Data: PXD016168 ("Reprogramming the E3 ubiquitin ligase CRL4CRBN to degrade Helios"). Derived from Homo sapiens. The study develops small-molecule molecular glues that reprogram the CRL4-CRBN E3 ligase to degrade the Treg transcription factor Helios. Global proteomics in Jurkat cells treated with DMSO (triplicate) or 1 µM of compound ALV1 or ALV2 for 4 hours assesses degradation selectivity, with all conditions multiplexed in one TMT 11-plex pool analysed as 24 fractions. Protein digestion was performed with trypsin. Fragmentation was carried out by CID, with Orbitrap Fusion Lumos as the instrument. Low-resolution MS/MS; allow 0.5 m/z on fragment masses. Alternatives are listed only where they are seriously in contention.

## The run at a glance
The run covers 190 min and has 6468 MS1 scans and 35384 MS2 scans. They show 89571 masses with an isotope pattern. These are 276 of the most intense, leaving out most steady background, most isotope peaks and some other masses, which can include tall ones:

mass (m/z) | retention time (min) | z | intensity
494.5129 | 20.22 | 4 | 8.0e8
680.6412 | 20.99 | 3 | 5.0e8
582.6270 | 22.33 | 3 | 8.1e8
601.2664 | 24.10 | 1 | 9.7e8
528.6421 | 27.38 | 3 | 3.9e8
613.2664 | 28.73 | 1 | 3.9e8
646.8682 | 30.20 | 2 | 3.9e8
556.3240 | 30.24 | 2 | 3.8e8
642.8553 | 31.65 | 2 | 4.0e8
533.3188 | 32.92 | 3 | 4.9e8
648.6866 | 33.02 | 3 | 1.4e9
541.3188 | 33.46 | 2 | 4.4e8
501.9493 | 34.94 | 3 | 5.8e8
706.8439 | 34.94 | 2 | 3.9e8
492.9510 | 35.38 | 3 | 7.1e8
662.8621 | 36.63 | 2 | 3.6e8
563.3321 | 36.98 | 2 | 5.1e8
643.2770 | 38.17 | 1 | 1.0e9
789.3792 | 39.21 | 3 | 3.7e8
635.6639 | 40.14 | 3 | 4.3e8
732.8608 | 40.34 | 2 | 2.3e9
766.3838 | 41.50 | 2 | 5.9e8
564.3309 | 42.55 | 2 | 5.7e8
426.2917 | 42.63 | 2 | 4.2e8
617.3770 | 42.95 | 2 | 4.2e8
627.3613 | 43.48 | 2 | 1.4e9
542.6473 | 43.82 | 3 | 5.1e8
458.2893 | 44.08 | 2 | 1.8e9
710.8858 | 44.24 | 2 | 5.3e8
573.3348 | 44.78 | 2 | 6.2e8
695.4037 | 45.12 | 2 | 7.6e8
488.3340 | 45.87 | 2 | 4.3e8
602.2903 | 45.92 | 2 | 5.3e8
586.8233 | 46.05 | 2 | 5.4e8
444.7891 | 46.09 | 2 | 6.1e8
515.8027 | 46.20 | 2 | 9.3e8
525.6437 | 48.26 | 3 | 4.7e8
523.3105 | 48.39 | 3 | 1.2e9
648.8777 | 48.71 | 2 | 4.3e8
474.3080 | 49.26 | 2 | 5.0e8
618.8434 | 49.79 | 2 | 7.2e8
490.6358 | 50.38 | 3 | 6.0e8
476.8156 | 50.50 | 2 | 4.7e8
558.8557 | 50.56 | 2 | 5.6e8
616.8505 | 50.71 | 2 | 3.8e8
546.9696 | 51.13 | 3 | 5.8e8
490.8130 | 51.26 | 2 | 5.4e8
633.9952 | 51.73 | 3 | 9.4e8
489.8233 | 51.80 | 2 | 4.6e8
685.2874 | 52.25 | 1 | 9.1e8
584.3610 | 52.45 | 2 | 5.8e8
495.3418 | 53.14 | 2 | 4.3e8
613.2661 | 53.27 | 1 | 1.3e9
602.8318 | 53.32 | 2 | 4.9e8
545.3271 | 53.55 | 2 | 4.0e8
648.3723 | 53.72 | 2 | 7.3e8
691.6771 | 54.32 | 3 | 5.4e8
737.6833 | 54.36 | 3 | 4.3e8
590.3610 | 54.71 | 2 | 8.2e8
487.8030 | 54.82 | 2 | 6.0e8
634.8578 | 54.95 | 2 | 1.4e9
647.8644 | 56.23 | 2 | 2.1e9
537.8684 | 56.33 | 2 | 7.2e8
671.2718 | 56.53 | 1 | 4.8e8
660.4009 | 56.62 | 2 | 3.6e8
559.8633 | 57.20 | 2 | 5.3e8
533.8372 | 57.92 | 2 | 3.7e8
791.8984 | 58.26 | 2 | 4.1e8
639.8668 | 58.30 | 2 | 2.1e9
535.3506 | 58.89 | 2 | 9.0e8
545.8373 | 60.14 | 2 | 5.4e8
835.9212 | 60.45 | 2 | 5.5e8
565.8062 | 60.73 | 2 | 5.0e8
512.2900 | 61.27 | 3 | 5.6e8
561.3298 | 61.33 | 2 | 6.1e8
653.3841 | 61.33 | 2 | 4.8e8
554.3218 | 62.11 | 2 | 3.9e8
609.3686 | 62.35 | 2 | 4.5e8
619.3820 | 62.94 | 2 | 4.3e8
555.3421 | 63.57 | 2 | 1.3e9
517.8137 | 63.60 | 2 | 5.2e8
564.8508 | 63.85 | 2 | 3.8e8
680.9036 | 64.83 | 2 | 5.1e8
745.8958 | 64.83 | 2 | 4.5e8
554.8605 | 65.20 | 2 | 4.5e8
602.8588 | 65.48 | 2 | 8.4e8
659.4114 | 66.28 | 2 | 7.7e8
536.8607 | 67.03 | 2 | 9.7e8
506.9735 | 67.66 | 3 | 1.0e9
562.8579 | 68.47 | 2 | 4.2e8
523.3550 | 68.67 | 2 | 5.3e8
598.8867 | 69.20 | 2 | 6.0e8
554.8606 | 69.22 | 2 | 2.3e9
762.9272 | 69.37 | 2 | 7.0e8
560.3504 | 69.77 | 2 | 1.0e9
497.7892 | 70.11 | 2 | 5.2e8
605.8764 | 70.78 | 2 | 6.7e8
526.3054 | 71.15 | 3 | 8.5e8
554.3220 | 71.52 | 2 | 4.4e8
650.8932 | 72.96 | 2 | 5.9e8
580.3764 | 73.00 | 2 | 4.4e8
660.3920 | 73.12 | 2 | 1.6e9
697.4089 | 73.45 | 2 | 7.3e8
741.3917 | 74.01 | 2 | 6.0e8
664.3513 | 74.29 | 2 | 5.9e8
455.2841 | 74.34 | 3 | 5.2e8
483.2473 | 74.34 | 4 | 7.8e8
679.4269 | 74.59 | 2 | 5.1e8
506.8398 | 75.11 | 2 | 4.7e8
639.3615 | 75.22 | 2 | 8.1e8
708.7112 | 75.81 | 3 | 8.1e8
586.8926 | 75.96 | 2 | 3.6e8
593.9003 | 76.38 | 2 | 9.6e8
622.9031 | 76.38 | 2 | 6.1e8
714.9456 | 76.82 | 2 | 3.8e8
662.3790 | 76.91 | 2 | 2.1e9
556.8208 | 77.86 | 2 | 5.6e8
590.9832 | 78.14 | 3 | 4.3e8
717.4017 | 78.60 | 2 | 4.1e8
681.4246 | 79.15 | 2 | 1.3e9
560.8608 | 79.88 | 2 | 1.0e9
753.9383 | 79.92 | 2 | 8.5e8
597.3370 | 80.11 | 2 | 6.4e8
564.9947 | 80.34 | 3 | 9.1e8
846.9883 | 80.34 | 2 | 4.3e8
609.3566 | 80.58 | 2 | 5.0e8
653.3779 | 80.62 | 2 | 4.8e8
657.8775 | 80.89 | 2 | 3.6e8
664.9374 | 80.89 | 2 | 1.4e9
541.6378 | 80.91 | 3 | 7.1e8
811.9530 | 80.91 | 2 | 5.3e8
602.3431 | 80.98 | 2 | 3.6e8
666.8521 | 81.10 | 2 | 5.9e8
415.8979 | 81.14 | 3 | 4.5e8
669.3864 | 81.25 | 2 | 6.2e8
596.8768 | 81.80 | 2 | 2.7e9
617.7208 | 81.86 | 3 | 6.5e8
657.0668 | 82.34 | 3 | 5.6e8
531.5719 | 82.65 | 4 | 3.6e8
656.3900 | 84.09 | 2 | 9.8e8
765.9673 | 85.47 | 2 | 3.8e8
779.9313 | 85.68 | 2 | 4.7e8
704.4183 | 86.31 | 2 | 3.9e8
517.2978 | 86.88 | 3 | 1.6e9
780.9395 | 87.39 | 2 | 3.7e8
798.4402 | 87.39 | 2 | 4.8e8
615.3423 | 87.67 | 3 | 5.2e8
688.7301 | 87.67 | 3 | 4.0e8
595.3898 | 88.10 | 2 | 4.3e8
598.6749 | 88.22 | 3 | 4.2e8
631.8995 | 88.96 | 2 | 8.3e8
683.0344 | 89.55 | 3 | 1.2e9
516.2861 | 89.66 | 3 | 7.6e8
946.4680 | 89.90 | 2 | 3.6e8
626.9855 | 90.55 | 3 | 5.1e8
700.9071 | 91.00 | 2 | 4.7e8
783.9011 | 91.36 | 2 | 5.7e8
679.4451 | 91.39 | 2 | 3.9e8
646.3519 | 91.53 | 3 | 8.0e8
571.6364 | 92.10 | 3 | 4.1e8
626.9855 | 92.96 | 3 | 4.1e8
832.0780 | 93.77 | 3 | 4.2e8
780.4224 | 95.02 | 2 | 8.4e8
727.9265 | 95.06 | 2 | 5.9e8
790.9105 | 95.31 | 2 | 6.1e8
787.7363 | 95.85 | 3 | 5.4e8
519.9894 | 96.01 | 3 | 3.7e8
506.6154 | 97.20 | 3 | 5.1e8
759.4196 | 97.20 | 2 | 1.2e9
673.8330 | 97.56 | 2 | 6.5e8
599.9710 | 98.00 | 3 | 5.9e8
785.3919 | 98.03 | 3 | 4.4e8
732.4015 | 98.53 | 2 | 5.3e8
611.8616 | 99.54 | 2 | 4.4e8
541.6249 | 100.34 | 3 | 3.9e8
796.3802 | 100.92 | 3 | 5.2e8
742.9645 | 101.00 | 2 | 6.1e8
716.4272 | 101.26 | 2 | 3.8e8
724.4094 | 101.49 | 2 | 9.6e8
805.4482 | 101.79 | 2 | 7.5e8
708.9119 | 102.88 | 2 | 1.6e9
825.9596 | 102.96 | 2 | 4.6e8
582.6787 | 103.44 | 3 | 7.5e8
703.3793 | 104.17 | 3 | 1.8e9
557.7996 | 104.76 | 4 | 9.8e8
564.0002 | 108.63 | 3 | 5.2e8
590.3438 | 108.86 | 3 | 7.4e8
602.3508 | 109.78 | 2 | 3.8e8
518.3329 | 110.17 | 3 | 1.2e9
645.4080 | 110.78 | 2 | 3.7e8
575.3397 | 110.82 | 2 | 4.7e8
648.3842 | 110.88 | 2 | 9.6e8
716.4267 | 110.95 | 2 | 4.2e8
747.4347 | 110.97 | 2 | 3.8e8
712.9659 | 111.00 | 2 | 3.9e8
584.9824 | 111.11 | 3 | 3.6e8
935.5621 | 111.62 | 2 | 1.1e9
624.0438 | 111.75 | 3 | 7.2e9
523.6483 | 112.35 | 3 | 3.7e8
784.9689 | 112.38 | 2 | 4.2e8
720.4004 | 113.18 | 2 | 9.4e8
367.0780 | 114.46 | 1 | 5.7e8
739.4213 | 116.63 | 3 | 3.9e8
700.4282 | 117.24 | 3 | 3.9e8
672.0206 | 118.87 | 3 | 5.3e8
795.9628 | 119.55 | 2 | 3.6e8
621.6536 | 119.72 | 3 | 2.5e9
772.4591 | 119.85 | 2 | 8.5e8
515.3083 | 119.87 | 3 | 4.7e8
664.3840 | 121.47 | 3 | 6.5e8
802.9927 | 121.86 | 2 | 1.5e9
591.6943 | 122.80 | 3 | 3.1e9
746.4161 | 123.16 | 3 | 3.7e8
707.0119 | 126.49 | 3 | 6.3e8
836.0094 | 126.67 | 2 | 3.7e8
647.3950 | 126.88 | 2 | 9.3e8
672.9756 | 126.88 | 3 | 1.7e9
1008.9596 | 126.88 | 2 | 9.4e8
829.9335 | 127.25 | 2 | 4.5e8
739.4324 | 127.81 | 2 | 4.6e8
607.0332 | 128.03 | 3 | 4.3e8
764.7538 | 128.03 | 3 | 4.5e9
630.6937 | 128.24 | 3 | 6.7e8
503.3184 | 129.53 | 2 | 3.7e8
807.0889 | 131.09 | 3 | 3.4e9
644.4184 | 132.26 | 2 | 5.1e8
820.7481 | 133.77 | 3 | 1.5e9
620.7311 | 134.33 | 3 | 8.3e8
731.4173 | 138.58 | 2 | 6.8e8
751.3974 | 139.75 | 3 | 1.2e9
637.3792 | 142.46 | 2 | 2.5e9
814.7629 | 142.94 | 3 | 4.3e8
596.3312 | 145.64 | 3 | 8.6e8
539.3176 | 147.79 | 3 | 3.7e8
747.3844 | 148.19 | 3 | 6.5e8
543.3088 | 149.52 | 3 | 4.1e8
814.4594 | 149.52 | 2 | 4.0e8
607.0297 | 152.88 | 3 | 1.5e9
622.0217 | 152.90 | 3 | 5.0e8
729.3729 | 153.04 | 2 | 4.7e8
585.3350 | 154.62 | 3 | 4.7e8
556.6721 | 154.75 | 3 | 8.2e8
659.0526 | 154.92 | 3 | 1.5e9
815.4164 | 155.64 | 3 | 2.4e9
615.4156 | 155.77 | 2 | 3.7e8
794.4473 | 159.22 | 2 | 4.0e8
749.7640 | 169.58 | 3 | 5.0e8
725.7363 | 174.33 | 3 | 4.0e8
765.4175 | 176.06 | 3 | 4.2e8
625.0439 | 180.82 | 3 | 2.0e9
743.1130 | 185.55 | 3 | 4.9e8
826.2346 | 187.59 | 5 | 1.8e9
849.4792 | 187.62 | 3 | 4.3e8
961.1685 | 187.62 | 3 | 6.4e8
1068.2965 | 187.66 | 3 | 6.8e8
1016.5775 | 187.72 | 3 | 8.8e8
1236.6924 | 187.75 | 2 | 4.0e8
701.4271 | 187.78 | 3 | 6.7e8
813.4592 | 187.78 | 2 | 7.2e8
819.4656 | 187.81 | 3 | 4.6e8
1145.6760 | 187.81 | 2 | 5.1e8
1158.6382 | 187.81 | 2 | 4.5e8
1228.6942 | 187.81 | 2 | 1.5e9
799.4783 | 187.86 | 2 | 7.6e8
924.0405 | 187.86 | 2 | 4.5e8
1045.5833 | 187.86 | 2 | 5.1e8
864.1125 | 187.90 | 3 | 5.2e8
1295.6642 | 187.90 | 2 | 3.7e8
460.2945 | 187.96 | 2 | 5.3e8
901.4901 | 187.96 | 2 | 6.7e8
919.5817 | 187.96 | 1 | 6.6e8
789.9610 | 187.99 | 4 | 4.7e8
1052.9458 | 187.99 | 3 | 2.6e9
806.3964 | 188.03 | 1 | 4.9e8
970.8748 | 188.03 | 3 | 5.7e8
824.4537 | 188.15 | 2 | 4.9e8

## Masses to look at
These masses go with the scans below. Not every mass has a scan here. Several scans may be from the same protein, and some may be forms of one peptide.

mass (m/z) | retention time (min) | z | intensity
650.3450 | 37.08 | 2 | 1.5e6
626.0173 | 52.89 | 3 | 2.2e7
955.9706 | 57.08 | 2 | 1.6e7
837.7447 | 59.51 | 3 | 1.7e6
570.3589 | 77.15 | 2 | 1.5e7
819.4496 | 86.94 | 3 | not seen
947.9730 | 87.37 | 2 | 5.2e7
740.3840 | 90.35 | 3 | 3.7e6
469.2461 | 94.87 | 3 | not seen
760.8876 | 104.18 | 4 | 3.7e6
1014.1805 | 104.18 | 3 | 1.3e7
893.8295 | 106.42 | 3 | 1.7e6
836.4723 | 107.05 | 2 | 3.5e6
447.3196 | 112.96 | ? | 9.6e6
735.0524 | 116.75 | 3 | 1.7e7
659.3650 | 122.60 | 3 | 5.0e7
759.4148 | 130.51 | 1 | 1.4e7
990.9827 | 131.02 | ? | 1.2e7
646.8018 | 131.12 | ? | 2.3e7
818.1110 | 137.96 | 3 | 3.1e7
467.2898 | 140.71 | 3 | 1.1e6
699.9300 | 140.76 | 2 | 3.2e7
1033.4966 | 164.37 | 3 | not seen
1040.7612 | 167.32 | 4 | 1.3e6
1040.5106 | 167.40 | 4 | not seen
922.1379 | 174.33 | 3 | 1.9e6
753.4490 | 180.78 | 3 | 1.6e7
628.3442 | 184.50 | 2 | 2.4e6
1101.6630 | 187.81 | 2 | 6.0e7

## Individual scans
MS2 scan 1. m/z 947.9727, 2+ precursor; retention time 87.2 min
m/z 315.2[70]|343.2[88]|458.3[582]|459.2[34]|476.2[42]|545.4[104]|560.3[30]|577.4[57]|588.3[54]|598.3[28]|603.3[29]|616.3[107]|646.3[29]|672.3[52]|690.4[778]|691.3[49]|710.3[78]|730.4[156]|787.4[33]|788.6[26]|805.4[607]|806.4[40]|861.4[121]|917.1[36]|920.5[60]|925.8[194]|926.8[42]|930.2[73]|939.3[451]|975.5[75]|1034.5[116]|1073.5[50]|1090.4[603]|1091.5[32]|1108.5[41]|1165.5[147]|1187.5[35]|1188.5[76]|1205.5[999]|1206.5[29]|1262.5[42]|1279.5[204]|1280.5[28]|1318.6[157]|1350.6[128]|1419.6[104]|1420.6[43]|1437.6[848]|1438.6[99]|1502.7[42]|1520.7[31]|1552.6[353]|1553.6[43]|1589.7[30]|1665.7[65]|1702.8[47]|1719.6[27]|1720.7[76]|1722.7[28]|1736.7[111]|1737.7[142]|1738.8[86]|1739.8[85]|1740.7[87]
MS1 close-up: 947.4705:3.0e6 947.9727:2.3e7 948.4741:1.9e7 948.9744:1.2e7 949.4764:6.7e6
Plausible peptides: {"[+229.1629]-IDSANMNDDITTSLR": "99%"}
From: Exosome complex exonuclease RRP44 (DIS3, Q9Y2L1)
Identified fragments:
1205.5  b9
1437.6  y13
690.4  y6
805.4  y7
1090.4  b8
458.3  b2
939.3  p-H2O^2
1552.6  y14
1279.5  y11
1318.6  b10
730.4  b5
1165.5  y10
1350.6  y12
861.4  b6
1034.5  y9
616.3  b4
545.4  b3
1419.6  b11
1438.6  y13 iso1
343.2  b1
1188.5  b9-NH3
1720.7  b14
975.5  b7
315.2  a1
920.5  y8
577.4  y5
588.3  a4
672.3  y6-H2O
1073.5  b8-NH3
691.3  y6 iso1
1702.8  b14-H2O
1553.6  y14 iso1
476.2  y4
1502.7  b12-H2O
1262.5  y11-NH3
806.4  y7 iso1
1187.5  b9-H2O
787.4  y7-H2O
1091.5  b8 iso1
1520.7  b12
560.3  y5-NH3
1589.7  b13-H2O
1206.5  b9 iso1
1280.5  y11 iso1
598.3  b4-H2O

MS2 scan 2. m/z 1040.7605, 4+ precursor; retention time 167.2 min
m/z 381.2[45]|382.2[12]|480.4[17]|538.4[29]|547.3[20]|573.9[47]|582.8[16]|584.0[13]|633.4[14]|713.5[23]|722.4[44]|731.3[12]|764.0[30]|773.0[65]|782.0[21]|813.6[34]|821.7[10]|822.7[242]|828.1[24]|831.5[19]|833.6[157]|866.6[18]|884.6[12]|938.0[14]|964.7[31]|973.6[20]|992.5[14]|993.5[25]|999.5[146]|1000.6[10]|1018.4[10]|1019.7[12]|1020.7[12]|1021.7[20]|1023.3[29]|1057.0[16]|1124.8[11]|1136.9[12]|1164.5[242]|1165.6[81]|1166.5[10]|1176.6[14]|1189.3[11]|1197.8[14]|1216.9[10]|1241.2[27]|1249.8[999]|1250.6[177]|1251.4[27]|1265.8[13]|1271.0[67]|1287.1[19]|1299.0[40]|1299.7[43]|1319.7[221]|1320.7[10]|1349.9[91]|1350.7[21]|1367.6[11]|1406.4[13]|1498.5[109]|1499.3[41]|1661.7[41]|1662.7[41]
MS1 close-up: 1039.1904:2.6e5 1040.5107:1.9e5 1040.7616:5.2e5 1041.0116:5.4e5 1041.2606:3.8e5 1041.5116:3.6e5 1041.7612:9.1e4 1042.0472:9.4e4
Plausible peptides: {"[+229.1629]-ANESC[+57.0215]SNTAPSLTVPEC[+57.0215]AIC[+57.0215]LQTC[+57.0215]VHPVSLPC[+57.0215]K[+229.1629] at M+1": "99%"}
From: E3 ubiquitin-protein ligase RNF146 (RNF146, Q9NTX7)
Identified fragments:
1249.8  y19^2
1164.5  b9
833.6  y5
999.5  y24^3
1498.5  y24^2
1349.9  y21^2
1165.6  b9 iso1
1661.7  b14
1662.7  b14 iso1
1299.0  y20^2
964.7  y14^2
764.0  y11^2
713.5  y10^2

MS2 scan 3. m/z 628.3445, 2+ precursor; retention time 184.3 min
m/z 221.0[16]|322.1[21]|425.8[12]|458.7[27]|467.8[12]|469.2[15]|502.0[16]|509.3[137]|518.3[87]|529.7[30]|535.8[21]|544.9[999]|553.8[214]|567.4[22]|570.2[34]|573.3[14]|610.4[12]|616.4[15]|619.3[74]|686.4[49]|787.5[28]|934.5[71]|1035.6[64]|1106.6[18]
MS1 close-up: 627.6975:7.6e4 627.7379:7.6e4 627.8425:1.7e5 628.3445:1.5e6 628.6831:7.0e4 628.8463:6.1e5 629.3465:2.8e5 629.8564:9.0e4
Plausible peptides: {"[+229.1629]-TEIITFTAM": "99%"}
From: E3 ubiquitin-protein ligase UBR4 (UBR4, Q5T4S7)
Identified fragments:
619.3  p-H2O^2
934.5  b6
1035.6  b7
686.4  b4
570.2  y5
787.5  b5
322.1  y3
1106.6  b8
221.0  y2
469.2  y4
573.3  b3

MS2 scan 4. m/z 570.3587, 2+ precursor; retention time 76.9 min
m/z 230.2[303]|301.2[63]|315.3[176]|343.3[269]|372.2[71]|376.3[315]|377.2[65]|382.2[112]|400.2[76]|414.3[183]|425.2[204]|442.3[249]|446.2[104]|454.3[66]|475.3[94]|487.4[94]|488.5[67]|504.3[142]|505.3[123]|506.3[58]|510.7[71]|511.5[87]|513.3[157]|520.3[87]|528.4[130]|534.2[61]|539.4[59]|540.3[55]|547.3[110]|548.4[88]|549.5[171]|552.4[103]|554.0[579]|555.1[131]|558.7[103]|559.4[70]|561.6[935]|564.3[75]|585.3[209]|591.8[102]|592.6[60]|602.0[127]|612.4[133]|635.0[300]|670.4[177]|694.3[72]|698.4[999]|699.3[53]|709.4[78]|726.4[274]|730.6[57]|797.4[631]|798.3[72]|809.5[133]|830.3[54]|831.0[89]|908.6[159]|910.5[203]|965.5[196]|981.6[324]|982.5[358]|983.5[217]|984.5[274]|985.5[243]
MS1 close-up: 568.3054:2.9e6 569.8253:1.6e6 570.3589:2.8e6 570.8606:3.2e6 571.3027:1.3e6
Plausible peptides: {"[+229.1629]-LANGLPLGR": "99%"}
From: DNA-directed RNA polymerase III subunit RPC5 (POLR3E, Q9NVU0)
Identified fragments:
698.4  b5
561.6  p-H2O^2
797.4  y8
726.4  y7
343.3  b1
442.3  y4
585.3  b4
425.2  y4-NH3
965.5  b8
414.3  b2
670.4  a5
315.3  a1
908.6  b7
612.4  y6
528.4  b3
709.4  y7-NH3
798.3  y8 iso1
699.3  b5 iso1

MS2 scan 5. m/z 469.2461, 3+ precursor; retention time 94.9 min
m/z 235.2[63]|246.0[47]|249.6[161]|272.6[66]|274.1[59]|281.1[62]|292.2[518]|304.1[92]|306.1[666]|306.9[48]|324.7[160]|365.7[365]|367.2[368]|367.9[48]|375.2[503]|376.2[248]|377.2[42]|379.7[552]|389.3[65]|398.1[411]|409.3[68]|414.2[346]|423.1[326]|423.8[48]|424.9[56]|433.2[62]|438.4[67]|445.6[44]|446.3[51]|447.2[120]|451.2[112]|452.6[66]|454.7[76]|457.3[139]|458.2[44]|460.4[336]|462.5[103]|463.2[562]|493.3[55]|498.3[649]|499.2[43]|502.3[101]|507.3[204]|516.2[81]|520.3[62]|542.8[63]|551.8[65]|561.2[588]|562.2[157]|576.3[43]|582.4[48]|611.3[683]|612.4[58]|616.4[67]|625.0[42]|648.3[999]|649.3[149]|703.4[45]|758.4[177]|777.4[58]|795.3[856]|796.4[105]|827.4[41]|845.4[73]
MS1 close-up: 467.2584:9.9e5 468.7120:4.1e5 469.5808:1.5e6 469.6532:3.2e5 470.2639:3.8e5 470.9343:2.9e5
Plausible peptides: {"[+229.1629]-HMLFSWAER": "99%"}
From: p53-induced death domain-containing protein 1 (PIDD1, Q9HB75)
Identified fragments:
648.3  y5
795.3  y6
611.3  b3
306.1  b3^2
498.3  b2
561.2  y4
463.2  p-H2O^3
379.7  b4^2
375.2  y3
398.1  y6^2
367.2  b1
414.2  b5-H2O^2
423.1  b5^2
507.3  b6-H2O^2
758.4  b4
249.6  b2^2
324.7  y5^2
562.2  y4 iso1
649.3  y5 iso1
796.4  y6 iso1
304.1  y2
516.2  b6^2
454.7  y7^2
845.4  b5
616.4  b8^2
551.8  b7^2
520.3  y8^2
612.4  b3 iso1
777.4  y6-H2O
499.2  b2 iso1
827.4  b5-H2O

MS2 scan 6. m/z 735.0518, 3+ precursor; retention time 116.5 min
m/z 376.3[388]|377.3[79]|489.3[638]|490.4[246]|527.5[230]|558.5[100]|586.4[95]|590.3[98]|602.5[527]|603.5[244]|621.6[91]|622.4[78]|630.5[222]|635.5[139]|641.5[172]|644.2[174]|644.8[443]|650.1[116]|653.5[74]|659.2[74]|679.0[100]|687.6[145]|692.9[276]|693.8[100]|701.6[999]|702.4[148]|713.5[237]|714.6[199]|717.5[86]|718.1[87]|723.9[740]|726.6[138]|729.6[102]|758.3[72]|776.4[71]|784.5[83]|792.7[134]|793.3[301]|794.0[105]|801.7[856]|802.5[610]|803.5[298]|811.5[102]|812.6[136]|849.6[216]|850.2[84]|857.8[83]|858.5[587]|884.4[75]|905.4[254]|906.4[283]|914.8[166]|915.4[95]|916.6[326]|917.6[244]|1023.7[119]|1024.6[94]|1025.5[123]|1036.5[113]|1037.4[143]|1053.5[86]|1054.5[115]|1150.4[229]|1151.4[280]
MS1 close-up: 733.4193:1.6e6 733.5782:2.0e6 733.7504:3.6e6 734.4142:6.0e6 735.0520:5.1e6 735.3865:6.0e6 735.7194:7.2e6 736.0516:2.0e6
Plausible peptides: {"[+229.1629]-SC[+57.0215]IWEMNHNAEILK[+229.1629]": "99%"}
From: Exosome complex exonuclease RRP44 (DIS3, Q9Y2L1)
Identified fragments:
701.6  b9^2
801.7  b11^2
489.3  y2
802.5  y5
602.5  y3
376.3  y1
916.6  y6
803.5  y5 iso1
905.4  b5
490.4  y2 iso1
603.5  y3 iso1
917.6  y6 iso1
713.5  y4-H2O
527.5  y7^2
1150.4  b7
644.2  b8^2
650.1  y9^2
1036.5  b6
590.3  b3
784.5  y5-H2O
377.3  y1 iso1
758.3  b4-H2O
776.4  b4

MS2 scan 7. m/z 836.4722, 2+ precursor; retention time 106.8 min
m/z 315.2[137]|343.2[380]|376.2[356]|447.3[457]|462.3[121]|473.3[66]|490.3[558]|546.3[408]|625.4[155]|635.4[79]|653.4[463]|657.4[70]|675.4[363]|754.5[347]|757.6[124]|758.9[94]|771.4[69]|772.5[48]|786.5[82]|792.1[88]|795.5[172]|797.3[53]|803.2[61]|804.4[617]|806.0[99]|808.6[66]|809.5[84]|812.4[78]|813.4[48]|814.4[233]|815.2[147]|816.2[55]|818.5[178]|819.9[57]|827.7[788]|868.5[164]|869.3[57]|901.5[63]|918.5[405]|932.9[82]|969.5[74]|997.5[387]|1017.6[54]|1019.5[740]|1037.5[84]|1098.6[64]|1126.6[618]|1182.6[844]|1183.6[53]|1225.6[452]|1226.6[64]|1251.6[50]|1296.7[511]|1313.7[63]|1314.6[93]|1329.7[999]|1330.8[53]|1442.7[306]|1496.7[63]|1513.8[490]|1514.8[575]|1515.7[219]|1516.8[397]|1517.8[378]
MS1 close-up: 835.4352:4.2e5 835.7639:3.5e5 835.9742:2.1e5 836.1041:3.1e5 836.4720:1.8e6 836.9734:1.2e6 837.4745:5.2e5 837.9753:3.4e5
Plausible peptides: {"[+229.1629]-LFYTNEEVAK[+229.1629]": "99%"}
From: Matrin-3 (MATR3, P43243)
Identified fragments:
1329.7  y9
1182.6  y8
827.7  p-H2O^2
1019.5  y7
1126.6  b7
804.4  y5
490.3  b2
1296.7  b9
653.4  b3
447.3  y2
1225.6  b8
546.3  y3
918.5  y6
997.5  b6
343.2  b1
675.4  y4
376.2  y1
754.5  b4
868.5  b5
625.4  a3
315.2  a1
462.3  a2
786.5  y5-H2O
635.4  b3-H2O
969.5  a6
657.4  y4-H2O
473.3  b2-NH3
1098.6  a7
1226.6  b8 iso1
901.5  y6-NH3
869.3  b5 iso1
1330.8  y9 iso1
1183.6  y8 iso1

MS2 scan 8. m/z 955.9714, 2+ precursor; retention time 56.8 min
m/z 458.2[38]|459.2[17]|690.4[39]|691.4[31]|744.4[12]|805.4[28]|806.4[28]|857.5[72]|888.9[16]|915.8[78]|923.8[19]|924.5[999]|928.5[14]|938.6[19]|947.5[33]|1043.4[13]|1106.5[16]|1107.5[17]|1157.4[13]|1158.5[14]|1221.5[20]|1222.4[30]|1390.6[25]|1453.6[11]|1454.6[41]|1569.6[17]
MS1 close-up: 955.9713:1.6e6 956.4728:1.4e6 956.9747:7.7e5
Compared with scan 1, this peptide measures about 16.00 Da heavier. Shared peaks include scan 1's y6 and y7. Shifted by that mass: that scan's b8 to 1106.5, b9 to 1221.5.
Plausible peptides: {"[+229.1629]-IDSANM[+15.9949]NDDITTSLR": "60%"}
From: Exosome complex exonuclease RRP44 (DIS3, Q9Y2L1), if the peptide is right
Identified fragments:
690.4  y6
805.4  y7
1221.5  b9
1106.5  b8

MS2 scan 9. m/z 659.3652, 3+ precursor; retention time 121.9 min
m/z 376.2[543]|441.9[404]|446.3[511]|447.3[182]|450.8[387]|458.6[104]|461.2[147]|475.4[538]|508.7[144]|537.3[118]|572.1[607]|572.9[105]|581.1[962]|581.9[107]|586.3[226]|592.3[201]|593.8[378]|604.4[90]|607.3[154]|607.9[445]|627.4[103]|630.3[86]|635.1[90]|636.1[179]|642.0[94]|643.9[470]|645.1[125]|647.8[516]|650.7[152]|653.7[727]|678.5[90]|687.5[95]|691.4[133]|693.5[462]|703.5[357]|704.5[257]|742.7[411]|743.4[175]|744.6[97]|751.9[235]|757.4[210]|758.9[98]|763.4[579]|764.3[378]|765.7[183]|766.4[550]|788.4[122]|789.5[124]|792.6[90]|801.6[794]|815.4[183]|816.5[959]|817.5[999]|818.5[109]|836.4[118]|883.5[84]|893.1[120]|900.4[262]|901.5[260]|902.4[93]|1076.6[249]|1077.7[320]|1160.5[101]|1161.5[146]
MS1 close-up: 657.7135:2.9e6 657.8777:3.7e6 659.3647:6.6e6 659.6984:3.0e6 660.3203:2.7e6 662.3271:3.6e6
Plausible peptides: {"[+229.1629]-IFVGGLPYHTTDASLR": "99%"}
From: RNA-binding protein 24 (RBM24, Q9BX46) (or a close relative)
Identified fragments:
817.5  y15^2
581.1  y10^2
816.5  b6
801.6  b13^2
653.7  p-H2O^3
763.4  y7
446.3  y4
450.8  y8^2
703.5  b5
900.4  y8
1076.6  b8
447.3  y4 iso1
607.3  b9^2
1160.5  y10
792.6  b13-H2O^2

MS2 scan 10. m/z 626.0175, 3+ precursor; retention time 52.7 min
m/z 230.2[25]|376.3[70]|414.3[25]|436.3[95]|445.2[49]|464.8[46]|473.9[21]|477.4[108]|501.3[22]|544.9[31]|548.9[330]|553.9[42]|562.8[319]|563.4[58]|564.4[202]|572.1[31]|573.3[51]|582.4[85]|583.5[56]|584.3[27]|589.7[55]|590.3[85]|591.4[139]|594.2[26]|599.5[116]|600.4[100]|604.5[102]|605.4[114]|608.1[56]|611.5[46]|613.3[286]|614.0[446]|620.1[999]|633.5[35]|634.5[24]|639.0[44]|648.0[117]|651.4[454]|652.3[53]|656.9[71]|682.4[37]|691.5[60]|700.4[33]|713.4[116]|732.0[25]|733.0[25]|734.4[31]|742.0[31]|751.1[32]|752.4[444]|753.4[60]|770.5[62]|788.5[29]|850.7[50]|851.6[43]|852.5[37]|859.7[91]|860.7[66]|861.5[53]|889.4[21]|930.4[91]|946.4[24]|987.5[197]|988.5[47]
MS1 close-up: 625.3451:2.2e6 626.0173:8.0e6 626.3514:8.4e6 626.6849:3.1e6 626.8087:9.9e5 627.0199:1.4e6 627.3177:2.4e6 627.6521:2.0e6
Plausible peptides: {"[+229.1629]-ALSVLGC[+57.0215]GHTSSTK[+229.1629]": "99%"}
From: E3 ubiquitin-protein ligase UBR4 (UBR4, Q5T4S7)
Identified fragments:
620.1  p-H2O^3
651.4  y4
752.4  y5
562.8  b9^2
613.3  b10^2
564.4  y3
987.5  b8
648.0  b11-H2O^2
713.4  b5
477.4  y2
604.5  b10-H2O^2
930.4  b7
582.4  y9^2 or b4-H2O
656.9  b11^2
376.3  y1
770.5  b6
753.4  y5 iso1
652.3  y4 iso1
988.5  b8 iso1
639.0  y10^2
700.4  b12^2
734.4  y5-H2O
788.5  y13^2
414.3  b2
732.0  y12^2
946.4  y7
501.3  b3
889.4  y6
473.9  y7^2

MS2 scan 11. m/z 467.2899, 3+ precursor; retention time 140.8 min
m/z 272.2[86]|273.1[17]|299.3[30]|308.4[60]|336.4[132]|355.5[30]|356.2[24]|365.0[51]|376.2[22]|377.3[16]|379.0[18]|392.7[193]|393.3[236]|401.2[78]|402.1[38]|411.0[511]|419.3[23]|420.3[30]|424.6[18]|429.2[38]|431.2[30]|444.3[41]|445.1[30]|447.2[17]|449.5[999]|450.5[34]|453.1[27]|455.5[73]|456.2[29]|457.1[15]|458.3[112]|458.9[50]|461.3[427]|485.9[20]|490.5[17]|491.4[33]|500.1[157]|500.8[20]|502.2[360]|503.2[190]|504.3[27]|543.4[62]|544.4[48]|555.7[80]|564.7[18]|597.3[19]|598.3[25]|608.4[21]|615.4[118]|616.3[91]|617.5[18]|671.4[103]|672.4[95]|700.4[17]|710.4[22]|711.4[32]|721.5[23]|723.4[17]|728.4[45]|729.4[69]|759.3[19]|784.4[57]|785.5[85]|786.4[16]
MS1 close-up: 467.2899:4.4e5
Plausible peptides: {"[+229.1629]-TLVQILTEPR at M+1": "99%"}
From: ATP-dependent clpX-like chaperone, mitochondrial (CLPX, O76031)
Identified fragments:
449.5  b6^2
461.3  p-H2O^3
502.2  y4
392.7  b5^2
500.1  b7^2
336.4  b4^2
615.4  y5
671.4  b4
272.2  y2
401.2  y3
543.4  b3
784.4  b5
728.4  y6
444.3  b2

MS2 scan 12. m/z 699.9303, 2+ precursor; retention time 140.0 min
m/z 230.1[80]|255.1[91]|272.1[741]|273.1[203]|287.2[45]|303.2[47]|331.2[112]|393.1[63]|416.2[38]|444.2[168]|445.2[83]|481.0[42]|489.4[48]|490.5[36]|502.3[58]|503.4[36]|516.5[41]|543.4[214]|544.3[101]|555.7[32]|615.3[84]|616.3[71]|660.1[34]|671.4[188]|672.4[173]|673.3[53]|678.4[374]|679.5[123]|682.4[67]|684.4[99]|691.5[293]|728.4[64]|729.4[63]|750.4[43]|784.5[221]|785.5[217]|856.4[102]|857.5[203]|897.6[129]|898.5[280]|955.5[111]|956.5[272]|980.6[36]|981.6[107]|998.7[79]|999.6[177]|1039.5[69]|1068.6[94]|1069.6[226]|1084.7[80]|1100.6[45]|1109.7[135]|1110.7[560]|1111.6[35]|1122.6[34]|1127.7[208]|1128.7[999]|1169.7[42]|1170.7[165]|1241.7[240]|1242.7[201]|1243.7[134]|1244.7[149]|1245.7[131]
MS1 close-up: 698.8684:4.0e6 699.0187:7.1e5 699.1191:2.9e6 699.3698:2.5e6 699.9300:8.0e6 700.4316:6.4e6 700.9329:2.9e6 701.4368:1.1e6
Plausible peptides: {"[+229.1629]-TLVQILTEPR": "99%"}
From: ATP-dependent clpX-like chaperone, mitochondrial (CLPX, O76031)
Identified fragments:
272.1  y2
1110.7  b8-NH3
784.5  b5
543.4  b3
1127.7  b8
671.4  b4
444.2  b2
1109.7  b8-H2O
897.6  b6
331.2  b1
955.5  y8
981.6  b7-NH3
856.4  y7
544.3  b3 iso1
1068.6  y9
255.1  y2-NH3
615.3  y5
998.7  b7
728.4  y6
502.3  y4
303.2  a1
416.2  a2
980.6  b7-H2O
1111.6  b8-NH3 iso1

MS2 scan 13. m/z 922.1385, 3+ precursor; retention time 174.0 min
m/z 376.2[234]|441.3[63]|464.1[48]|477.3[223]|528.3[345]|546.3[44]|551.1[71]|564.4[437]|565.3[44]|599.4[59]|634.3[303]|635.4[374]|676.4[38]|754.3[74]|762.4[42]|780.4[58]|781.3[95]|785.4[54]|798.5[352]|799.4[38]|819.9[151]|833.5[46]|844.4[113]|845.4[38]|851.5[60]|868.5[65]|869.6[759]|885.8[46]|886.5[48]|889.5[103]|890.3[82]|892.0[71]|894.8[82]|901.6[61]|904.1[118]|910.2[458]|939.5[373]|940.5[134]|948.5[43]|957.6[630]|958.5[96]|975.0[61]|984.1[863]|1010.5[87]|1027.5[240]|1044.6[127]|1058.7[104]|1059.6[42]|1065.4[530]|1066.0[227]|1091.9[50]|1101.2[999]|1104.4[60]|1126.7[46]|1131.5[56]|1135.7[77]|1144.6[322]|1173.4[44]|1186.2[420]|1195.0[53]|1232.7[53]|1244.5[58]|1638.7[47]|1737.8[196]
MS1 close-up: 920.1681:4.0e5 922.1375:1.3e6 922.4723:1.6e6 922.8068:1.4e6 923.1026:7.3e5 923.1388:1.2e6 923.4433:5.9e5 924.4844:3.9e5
Plausible peptides: {"[+229.1629]-VASM[+15.9949]PLISSTC[+57.0215]DMVSAAYASTK[+229.1629]": "99%"}
From: Perilipin-3 (PLIN3, O60664)
Identified fragments:
1101.2  b19^2
984.1  b17^2
869.6  y6 or b14^2
957.6  b7
1065.4  b18^2
564.4  y3
1186.2  b21-H2O^2
635.4  y4
939.5  b7-H2O or b16-H2O^2
798.5  y5
1144.6  b20^2
634.3  b4
1027.5  y8
376.2  y1
477.3  y2
1737.8  b14
819.9  b13^2
940.5  y7
1044.6  b8
904.1  b15-H2O^2
844.4  b6
958.5  b7 iso1
1010.5  y8-NH3
1135.7  b20-H2O^2
754.3  b12^2
975.0  b17-H2O^2
851.5  y6-H2O
780.4  y5-H2O
1232.7  b10
1195.0  b21^2
1638.7  b13
1126.7  y9
546.3  y3-H2O
565.3  y3 iso1
948.5  b16^2
845.4  b6 iso1
799.4  y5 iso1

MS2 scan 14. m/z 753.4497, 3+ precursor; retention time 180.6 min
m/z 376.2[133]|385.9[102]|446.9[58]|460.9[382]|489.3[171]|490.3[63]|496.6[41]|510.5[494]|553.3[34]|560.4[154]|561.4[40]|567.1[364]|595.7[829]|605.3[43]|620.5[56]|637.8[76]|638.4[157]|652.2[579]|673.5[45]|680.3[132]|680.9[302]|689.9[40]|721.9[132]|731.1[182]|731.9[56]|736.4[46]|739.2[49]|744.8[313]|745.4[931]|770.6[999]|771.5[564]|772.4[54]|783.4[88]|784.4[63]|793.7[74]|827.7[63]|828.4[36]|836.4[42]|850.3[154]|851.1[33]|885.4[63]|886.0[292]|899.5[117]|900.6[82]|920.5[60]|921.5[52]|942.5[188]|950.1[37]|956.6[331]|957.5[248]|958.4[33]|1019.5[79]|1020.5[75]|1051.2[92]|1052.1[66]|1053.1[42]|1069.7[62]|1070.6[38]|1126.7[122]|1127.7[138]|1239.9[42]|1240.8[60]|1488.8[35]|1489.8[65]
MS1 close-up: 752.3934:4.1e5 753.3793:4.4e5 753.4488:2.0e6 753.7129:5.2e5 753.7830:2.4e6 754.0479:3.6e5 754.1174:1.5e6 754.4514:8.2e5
Plausible peptides: {"[+229.1629]-QVYYHVLGLGEPLALK[+229.1629]": "99%"}
From: Nurim (NRM, Q8IXM6)
Identified fragments:
770.6  y5
595.7  b8^2
652.2  b9^2
771.5  y5 iso1
510.5  b6^2
460.9  b5^2
567.1  b7^2
956.6  y7
744.8  b11^2
957.5  y7 iso1
489.3  y2
850.3  b13^2
560.4  y3
376.2  y1
680.3  b10^2
1126.7  y9
899.5  y6
385.9  y5^2
783.4  b4
900.6  y6 iso1
1019.5  b6
490.3  y2 iso1
885.4  b14^2
1069.7  y8
920.5  b5
620.5  y10^2
673.5  y4
1239.9  y10
561.4  y3 iso1
1070.6  y8 iso1
1488.8  b11

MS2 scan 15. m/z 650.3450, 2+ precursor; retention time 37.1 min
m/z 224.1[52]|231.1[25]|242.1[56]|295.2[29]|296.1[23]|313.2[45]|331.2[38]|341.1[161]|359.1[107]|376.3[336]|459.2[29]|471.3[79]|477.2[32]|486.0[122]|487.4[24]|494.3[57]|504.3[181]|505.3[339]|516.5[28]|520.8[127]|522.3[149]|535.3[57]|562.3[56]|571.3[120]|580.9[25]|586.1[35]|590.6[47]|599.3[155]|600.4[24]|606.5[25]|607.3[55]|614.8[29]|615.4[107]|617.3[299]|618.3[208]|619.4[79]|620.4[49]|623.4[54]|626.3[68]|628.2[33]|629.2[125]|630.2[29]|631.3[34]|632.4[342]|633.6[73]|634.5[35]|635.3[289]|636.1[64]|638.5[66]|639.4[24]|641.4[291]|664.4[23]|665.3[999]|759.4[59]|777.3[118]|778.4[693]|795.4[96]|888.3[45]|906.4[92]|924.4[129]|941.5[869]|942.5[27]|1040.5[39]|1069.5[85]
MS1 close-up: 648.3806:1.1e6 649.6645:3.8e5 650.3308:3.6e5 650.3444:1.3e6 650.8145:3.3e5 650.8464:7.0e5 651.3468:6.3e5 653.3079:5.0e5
Plausible peptides: {"GTTVYLC[+57.0215]EK[+229.1629]": "99%"}
From: Exosome complex exonuclease RRP44 (DIS3, Q9Y2L1)
Identified fragments:
665.3  y3
941.5  y5
778.4  y4
505.3  y2
376.3  y1
617.3  b6-H2O
641.4  p-H2O^2
635.3  b6
504.3  b5-H2O
341.1  b4-H2O
522.3  b5
924.4  b8
520.8  y6^2
571.3  y7^2
777.3  b7-H2O
359.1  b4
795.4  b7
906.4  b8-H2O
471.3  y5^2
636.1  b6 iso1
242.1  b3-H2O
607.3  a6
1040.5  y6
331.2  a4
942.5  y5 iso1
487.4  y2-H2O

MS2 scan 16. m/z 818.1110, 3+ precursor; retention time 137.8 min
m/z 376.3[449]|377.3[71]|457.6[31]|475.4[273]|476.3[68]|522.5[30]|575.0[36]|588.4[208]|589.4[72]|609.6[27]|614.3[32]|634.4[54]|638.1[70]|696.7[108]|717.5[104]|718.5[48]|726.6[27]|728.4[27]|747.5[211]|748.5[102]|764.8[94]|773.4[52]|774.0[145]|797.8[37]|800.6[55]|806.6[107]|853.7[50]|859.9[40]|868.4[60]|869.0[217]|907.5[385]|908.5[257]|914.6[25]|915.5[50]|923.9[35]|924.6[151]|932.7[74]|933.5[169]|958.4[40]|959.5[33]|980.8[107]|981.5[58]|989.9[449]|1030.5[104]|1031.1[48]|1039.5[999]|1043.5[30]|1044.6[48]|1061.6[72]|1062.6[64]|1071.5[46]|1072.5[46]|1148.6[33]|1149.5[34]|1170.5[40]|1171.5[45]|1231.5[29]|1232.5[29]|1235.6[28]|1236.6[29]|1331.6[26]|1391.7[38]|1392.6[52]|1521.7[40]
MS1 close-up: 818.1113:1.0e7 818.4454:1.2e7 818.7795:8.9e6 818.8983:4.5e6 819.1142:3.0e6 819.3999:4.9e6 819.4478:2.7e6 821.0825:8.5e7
Plausible peptides: {"[+229.1629]-QYLLC[+57.0215]PGSSGVENTELVK[+229.1629]": "99%"}
From: DNA-directed RNA polymerase III subunit RPC5 (POLR3E, Q9NVU0)
Identified fragments:
376.3  y1
989.9  b16^2
907.5  b5
475.4  y2
908.5  b5 iso1
747.5  b4
588.4  y3
696.7  y11^2 or b11^2
980.8  b16-H2O^2
1030.5  b17-H2O^2 or b17-NH3^2
717.5  y4
748.5  b4 iso1
764.8  y13-H2O^2 or y13-NH3^2
932.7  y6
589.4  y3 iso1
377.3  y1 iso1
476.3  y2 iso1
800.6  y5-H2O
634.4  b3
773.4  y13^2
915.5  y6-NH3
718.5  y4 iso1
1148.6  b8
1235.6  b9
914.6  y6-H2O

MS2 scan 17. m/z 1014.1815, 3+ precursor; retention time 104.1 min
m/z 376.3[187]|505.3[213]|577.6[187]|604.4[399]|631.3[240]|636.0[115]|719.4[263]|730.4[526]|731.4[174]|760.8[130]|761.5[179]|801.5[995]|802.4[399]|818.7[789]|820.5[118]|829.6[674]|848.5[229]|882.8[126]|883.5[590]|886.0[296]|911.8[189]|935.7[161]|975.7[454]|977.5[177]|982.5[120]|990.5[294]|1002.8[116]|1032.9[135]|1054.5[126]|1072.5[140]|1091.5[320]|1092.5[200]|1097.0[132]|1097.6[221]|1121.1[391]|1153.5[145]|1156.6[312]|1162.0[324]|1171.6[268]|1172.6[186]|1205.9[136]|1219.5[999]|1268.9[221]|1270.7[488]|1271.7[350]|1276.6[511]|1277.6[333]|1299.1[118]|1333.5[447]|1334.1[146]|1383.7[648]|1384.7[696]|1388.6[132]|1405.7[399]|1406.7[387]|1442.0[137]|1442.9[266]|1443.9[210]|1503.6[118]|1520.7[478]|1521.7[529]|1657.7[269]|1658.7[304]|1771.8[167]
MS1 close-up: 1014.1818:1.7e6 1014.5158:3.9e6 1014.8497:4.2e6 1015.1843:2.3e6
Plausible peptides: {"[+229.1629]-SQWVAPSSVVLHDEGQNEEDVEK[+229.1629]": "99%"}
From: Exosome complex exonuclease RRP44 (DIS3, Q9Y2L1)
Identified fragments:
1219.5  y8
801.5  b5
818.7  b13^2
1384.7  b11 iso1
829.6  y12^2
1383.7  b11
1521.7  y11 iso1
730.4  b4
1276.6  y9
1270.7  b10
1520.7  y11
975.7  b16^2
1333.5  b22^2
802.4  b5 iso1
1405.7  y10
604.4  y3
1406.7  y10 iso1
1271.7  b10 iso1
1277.6  y9 iso1
1162.0  b19^2
1091.5  y7
1658.7  y12 iso1
886.0  y13^2
1657.7  y12
1171.6  b9
719.4  y4
631.3  b3
848.5  y5
1268.9  b21^2
505.3  y2
1092.5  y7 iso1
911.8  b15^2
376.3  y1
1172.6  b9 iso1
977.5  y6
731.4  b4 iso1
935.7  y14^2
1072.5  b8
1205.9  y20^2
1032.9  b17^2
1097.0  b18^2
1388.6  y10-NH3
760.8  y11^2 or b12^2
1054.5  b8-H2O
882.8  b14^2
1299.1  y21^2
1503.6  y11-NH3
820.5  y12-H2O^2
636.0  b10^2

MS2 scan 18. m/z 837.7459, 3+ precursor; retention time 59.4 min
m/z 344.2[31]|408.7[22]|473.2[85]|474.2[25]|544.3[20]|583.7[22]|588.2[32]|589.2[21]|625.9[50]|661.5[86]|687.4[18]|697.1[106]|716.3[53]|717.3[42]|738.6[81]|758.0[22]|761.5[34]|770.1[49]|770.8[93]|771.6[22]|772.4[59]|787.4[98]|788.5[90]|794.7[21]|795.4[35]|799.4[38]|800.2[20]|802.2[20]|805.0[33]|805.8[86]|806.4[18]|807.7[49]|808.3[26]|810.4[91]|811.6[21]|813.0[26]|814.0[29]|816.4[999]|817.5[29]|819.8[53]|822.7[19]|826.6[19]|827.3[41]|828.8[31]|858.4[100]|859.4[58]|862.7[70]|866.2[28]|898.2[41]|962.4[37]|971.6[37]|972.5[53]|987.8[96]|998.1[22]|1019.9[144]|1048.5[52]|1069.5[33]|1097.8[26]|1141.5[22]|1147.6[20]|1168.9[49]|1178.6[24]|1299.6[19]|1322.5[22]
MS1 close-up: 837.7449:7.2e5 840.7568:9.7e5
Plausible peptides: no peptide assigned

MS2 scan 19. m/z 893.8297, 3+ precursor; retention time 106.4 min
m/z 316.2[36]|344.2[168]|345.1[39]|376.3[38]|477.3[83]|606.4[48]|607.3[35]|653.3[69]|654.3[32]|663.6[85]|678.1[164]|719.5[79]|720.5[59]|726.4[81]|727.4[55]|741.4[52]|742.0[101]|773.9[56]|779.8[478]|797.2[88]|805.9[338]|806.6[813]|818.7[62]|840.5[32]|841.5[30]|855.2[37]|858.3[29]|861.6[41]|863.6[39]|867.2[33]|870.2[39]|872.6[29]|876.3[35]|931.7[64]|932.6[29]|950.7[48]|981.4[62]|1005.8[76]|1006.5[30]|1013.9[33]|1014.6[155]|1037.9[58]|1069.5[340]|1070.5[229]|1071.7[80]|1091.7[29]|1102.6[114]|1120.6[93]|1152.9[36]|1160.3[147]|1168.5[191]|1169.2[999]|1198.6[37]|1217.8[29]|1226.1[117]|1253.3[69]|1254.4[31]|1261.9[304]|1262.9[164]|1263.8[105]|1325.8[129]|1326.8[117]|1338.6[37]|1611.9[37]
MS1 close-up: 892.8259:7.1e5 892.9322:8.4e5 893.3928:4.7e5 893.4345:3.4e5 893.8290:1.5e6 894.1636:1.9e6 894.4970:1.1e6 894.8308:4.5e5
Plausible peptides: {"[+229.1629]-NPPNQSSN[+0.9840]ERPPSLLVIETK[+229.1629]": "98%"}
From: U2 snRNP-associated SURP motif-containing protein (U2SURP, O15042)
Identified fragments:
779.8  y19^3
1069.5  b8
805.9  y12^2
1070.5  b8 iso1
1168.5  y19^2
344.2  b1
678.1  b10^2
1014.6  y16^2
1325.8  y10
1326.8  y10 iso1
1102.6  b18^2
797.2  y12-H2O^2
663.6  y10^2
477.3  y2
726.4  b11^2
719.5  y4
606.4  y3
950.7  y15^2
863.6  y13^2
376.3  y1
1198.6  b9
1152.9  b19^2
316.2  a1

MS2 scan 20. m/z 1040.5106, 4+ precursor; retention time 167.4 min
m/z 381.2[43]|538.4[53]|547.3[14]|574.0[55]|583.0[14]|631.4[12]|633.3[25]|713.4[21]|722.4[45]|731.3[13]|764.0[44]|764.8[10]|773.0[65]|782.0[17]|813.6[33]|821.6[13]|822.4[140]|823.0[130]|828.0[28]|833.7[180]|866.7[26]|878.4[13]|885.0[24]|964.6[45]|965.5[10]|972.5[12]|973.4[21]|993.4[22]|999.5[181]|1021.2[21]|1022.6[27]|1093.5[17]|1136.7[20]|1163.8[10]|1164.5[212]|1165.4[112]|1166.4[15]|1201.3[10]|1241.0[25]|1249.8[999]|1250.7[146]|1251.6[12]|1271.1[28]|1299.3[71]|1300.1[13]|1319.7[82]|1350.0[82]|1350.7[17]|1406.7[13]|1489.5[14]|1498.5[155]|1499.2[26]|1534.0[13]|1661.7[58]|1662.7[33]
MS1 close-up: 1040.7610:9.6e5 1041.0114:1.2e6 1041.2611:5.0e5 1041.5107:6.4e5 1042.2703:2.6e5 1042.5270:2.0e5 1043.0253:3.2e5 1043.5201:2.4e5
Plausible peptides: {"[+229.1629]-ANESC[+57.0215]SNTAPSLTVPEC[+57.0215]AIC[+57.0215]LQTC[+57.0215]VHPVSLPC[+57.0215]K[+229.1629]": "99%"}
From: E3 ubiquitin-protein ligase RNF146 (RNF146, Q9NTX7)
Identified fragments:
1249.8  y19^2
1164.5  b9
999.5  y24^3
833.7  y5 or y19^3
1498.5  y24^2
1165.4  b9 iso1
1350.0  y21^2
1299.3  y20^2
1661.7  b14
764.0  y11^2
1662.7  b14 iso1
866.7  y20^3
633.3  y3
1021.2  y15^2
713.4  y10^2

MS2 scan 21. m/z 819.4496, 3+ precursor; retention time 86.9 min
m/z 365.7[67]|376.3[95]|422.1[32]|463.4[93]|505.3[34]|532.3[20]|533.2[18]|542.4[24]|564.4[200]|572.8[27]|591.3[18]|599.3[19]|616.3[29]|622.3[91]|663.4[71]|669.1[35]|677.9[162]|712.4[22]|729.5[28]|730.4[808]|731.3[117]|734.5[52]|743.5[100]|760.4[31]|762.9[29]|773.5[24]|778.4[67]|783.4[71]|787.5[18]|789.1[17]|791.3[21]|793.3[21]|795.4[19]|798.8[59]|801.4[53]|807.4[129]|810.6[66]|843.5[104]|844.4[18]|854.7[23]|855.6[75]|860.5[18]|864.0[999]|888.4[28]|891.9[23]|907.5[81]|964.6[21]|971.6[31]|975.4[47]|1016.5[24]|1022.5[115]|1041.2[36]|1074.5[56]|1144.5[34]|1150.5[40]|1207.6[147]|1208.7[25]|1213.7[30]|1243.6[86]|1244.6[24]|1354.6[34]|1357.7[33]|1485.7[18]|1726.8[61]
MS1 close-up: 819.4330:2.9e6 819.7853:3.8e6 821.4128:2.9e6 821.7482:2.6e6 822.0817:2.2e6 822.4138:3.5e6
Plausible peptides: {"[+229.1629]-ALGASMQQQVNQQIPQEK[+229.1629]": "99%"}
From: ATP-dependent clpX-like chaperone, mitochondrial (CLPX, O76031)
Identified fragments:
864.0  b14^2
730.4  y4
807.4  b13^2
731.3  y4 iso1
1022.5  y16^2
843.5  y5
743.5  b12^2
376.3  y1
622.3  b10^2
1243.6  b10
365.7  y4^2
1726.8  b14
734.5  b12-H2O^2
1041.2  b17^2
505.3  y2
1144.5  b9
1357.7  b11
422.1  y5^2
760.4  b6
971.6  y6
1213.7  y8
616.3  y3-NH3
888.4  b7
572.8  b9^2
1016.5  b8
1244.6  b10 iso1
542.4  b4
1485.7  b12
844.4  y5 iso1

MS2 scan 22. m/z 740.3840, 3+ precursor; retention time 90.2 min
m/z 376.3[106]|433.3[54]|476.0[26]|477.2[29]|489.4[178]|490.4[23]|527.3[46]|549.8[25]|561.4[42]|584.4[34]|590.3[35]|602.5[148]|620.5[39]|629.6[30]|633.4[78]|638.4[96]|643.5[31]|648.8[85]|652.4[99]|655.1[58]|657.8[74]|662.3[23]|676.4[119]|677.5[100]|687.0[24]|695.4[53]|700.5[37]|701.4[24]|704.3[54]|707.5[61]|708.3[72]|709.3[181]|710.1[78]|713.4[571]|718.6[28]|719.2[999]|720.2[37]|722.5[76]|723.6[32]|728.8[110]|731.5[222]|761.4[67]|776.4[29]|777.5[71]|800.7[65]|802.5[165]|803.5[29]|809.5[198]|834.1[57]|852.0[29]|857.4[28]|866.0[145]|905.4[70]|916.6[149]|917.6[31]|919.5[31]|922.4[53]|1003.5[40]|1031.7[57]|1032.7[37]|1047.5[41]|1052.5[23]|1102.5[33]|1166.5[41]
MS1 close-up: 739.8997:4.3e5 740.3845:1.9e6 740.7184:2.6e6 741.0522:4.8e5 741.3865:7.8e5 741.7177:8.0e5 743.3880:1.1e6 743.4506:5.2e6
Compared with scan 6, the neutral mass is about 16.00 Da heavier. Recurring here: scan 6's b3, b4, b5, y1, y2, y3, y5 and y6. Moved by the same mass, divided by the ion's charge: scan 6's b6 to 1052.5, b7 to 1166.5, b8^2 to 652.4, b9^2 to 709.3, b11^2 to 809.5.
Plausible peptides: {"[+229.1629]-SC[+57.0215]IWEM[+15.9949]NHNAEILK[+229.1629]": "99%"}
From: Exosome complex exonuclease RRP44 (DIS3, Q9Y2L1)
Identified fragments:
713.4  y10-H2O^2
731.5  y4
809.5  b11^2
709.3  b9^2
489.4  y2
802.5  y5
916.6  y6
602.5  y3
866.0  b12^2
376.3  y1
652.4  b8^2
648.8  y9-H2O^2
722.5  y10^2
657.8  y9^2
905.4  b5
922.4  b13^2
1166.5  b7
590.3  b3
917.6  y6 iso1
776.4  b4
477.2  b2
803.5  y5 iso1
490.4  y2 iso1
1052.5  b6

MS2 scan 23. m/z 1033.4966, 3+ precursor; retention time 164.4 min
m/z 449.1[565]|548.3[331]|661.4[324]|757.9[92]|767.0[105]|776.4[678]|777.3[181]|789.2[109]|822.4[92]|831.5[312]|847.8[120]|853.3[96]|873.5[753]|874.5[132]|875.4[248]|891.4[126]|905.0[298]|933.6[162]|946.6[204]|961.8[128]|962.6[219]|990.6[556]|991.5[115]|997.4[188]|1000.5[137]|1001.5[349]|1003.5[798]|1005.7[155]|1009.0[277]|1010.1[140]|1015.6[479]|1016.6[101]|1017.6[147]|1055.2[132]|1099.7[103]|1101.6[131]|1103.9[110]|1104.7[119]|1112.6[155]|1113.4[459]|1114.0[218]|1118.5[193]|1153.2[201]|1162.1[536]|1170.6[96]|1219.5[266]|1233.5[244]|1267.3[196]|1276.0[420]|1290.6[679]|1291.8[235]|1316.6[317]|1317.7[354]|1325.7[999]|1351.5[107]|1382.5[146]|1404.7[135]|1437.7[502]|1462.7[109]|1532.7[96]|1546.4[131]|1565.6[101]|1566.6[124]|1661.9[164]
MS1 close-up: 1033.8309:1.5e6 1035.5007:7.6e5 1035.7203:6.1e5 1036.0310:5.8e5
Plausible peptides: {"SELWK[+229.1629]PEAFSQEFGDQDVDLVNC[+57.0215]R": "99%"}
From: Lysine-specific demethylase 3B (KDM3B, Q7LBC6)
Identified fragments:
1325.7  b21^2
873.5  b5
1290.6  y11
776.4  y6
449.1  y3
990.6  y8
1162.1  b18^2
1437.7  y12
1113.4  y19^2
1276.0  b20^2
1317.7  b9
548.3  y4
661.4  y5
1316.6  b21-H2O^2
831.5  b12^2
905.0  b13^2
1219.5  b19^2
875.4  y7
1233.5  y10
1153.2  b18-H2O^2
1267.3  b20-H2O^2
1118.5  y9
777.3  y6 iso1
1661.9  b12
933.6  b14^2
1112.6  b17^2
1382.5  b22^2
1000.5  y17^2
1404.7  b10
1055.2  b16^2
874.5  b5 iso1
1101.6  y9-NH3
961.8  y22^3
891.4  y15^2
1566.6  y13
847.8  y14^2
991.5  y8 iso1
1462.7  b23^2
767.0  b11^2
1099.7  b7
1170.6  b8
1532.7  b11
822.4  b12-H2O^2

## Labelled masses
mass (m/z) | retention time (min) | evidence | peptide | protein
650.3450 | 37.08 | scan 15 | GTTVYLC[+57.0215]EK[+229.1629] | DIS3
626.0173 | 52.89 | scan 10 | [+229.1629]-ALSVLGC[+57.0215]GHTSSTK[+229.1629] | UBR4
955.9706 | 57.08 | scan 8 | [+229.1629]-IDSANM[+15.9949]NDDITTSLR (uncertain) | DIS3, if the peptide is right
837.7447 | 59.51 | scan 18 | unassigned | -
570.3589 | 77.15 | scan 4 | [+229.1629]-LANGLPLGR | POLR3E
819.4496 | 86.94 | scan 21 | [+229.1629]-ALGASMQQQVNQQIPQEK[+229.1629] | CLPX
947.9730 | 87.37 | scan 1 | [+229.1629]-IDSANMNDDITTSLR | DIS3
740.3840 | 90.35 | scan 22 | [+229.1629]-SC[+57.0215]IWEM[+15.9949]NHNAEILK[+229.1629] | DIS3
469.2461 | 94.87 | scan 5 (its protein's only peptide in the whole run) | [+229.1629]-HMLFSWAER | PIDD1 (rests on one peptide)
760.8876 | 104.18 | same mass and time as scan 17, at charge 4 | [+229.1629]-SQWVAPSSVVLHDEGQNEEDVEK[+229.1629] | DIS3
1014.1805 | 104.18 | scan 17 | [+229.1629]-SQWVAPSSVVLHDEGQNEEDVEK[+229.1629] | DIS3
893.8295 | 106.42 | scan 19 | [+229.1629]-NPPNQSSN[+0.9840]ERPPSLLVIETK[+229.1629] | U2SURP
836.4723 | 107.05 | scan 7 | [+229.1629]-LFYTNEEVAK[+229.1629] | MATR3
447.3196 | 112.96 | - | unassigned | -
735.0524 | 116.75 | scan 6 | [+229.1629]-SC[+57.0215]IWEMNHNAEILK[+229.1629] | DIS3
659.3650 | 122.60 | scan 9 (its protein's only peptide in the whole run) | [+229.1629]-IFVGGLPYHTTDASLR | RBM24 (or a close relative) (rests on one peptide)
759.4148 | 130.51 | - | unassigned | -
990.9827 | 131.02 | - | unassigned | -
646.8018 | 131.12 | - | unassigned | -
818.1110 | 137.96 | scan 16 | [+229.1629]-QYLLC[+57.0215]PGSSGVENTELVK[+229.1629] | POLR3E
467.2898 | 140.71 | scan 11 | [+229.1629]-TLVQILTEPR at M+1 | CLPX
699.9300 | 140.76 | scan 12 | [+229.1629]-TLVQILTEPR | CLPX
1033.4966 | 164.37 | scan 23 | SELWK[+229.1629]PEAFSQEFGDQDVDLVNC[+57.0215]R | KDM3B
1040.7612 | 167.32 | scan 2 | [+229.1629]-ANESC[+57.0215]SNTAPSLTVPEC[+57.0215]AIC[+57.0215]LQTC[+57.0215]VHPVSLPC[+57.0215]K[+229.1629] at M+1 | RNF146
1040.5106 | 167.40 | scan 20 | [+229.1629]-ANESC[+57.0215]SNTAPSLTVPEC[+57.0215]AIC[+57.0215]LQTC[+57.0215]VHPVSLPC[+57.0215]K[+229.1629] | RNF146
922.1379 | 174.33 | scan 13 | [+229.1629]-VASM[+15.9949]PLISSTC[+57.0215]DMVSAAYASTK[+229.1629] | PLIN3
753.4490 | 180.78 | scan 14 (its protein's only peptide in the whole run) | [+229.1629]-QVYYHVLGLGEPLALK[+229.1629] | NRM (rests on one peptide)
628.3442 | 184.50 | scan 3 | [+229.1629]-TEIITFTAM | UBR4
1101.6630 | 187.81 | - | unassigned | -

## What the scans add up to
- Scans 1, 6, 15, 17 and 22: 4 peptides of Exosome complex exonuclease RRP44 (DIS3, Q9Y2L1). These scans cover residues 300-322, 527-535, 561-574 and 597-611 of its 958 residues. Scan 8 may belong here too.
- Scans 3 and 10: 2 peptides of E3 ubiquitin-protein ligase UBR4 (UBR4, Q5T4S7). These scans cover residues 146-154 and 3858-3871 of its 5183 residues.
- Scans 4 and 16: 2 peptides of DNA-directed RNA polymerase III subunit RPC5 (POLR3E, Q9NVU0). These scans cover residues 223-240 and 530-538 of its 708 residues.
- Scans 11, 12 and 21: 2 peptides of ATP-dependent clpX-like chaperone, mitochondrial (CLPX, O76031). These scans cover residues 252-269 and 513-522 of its 633 residues.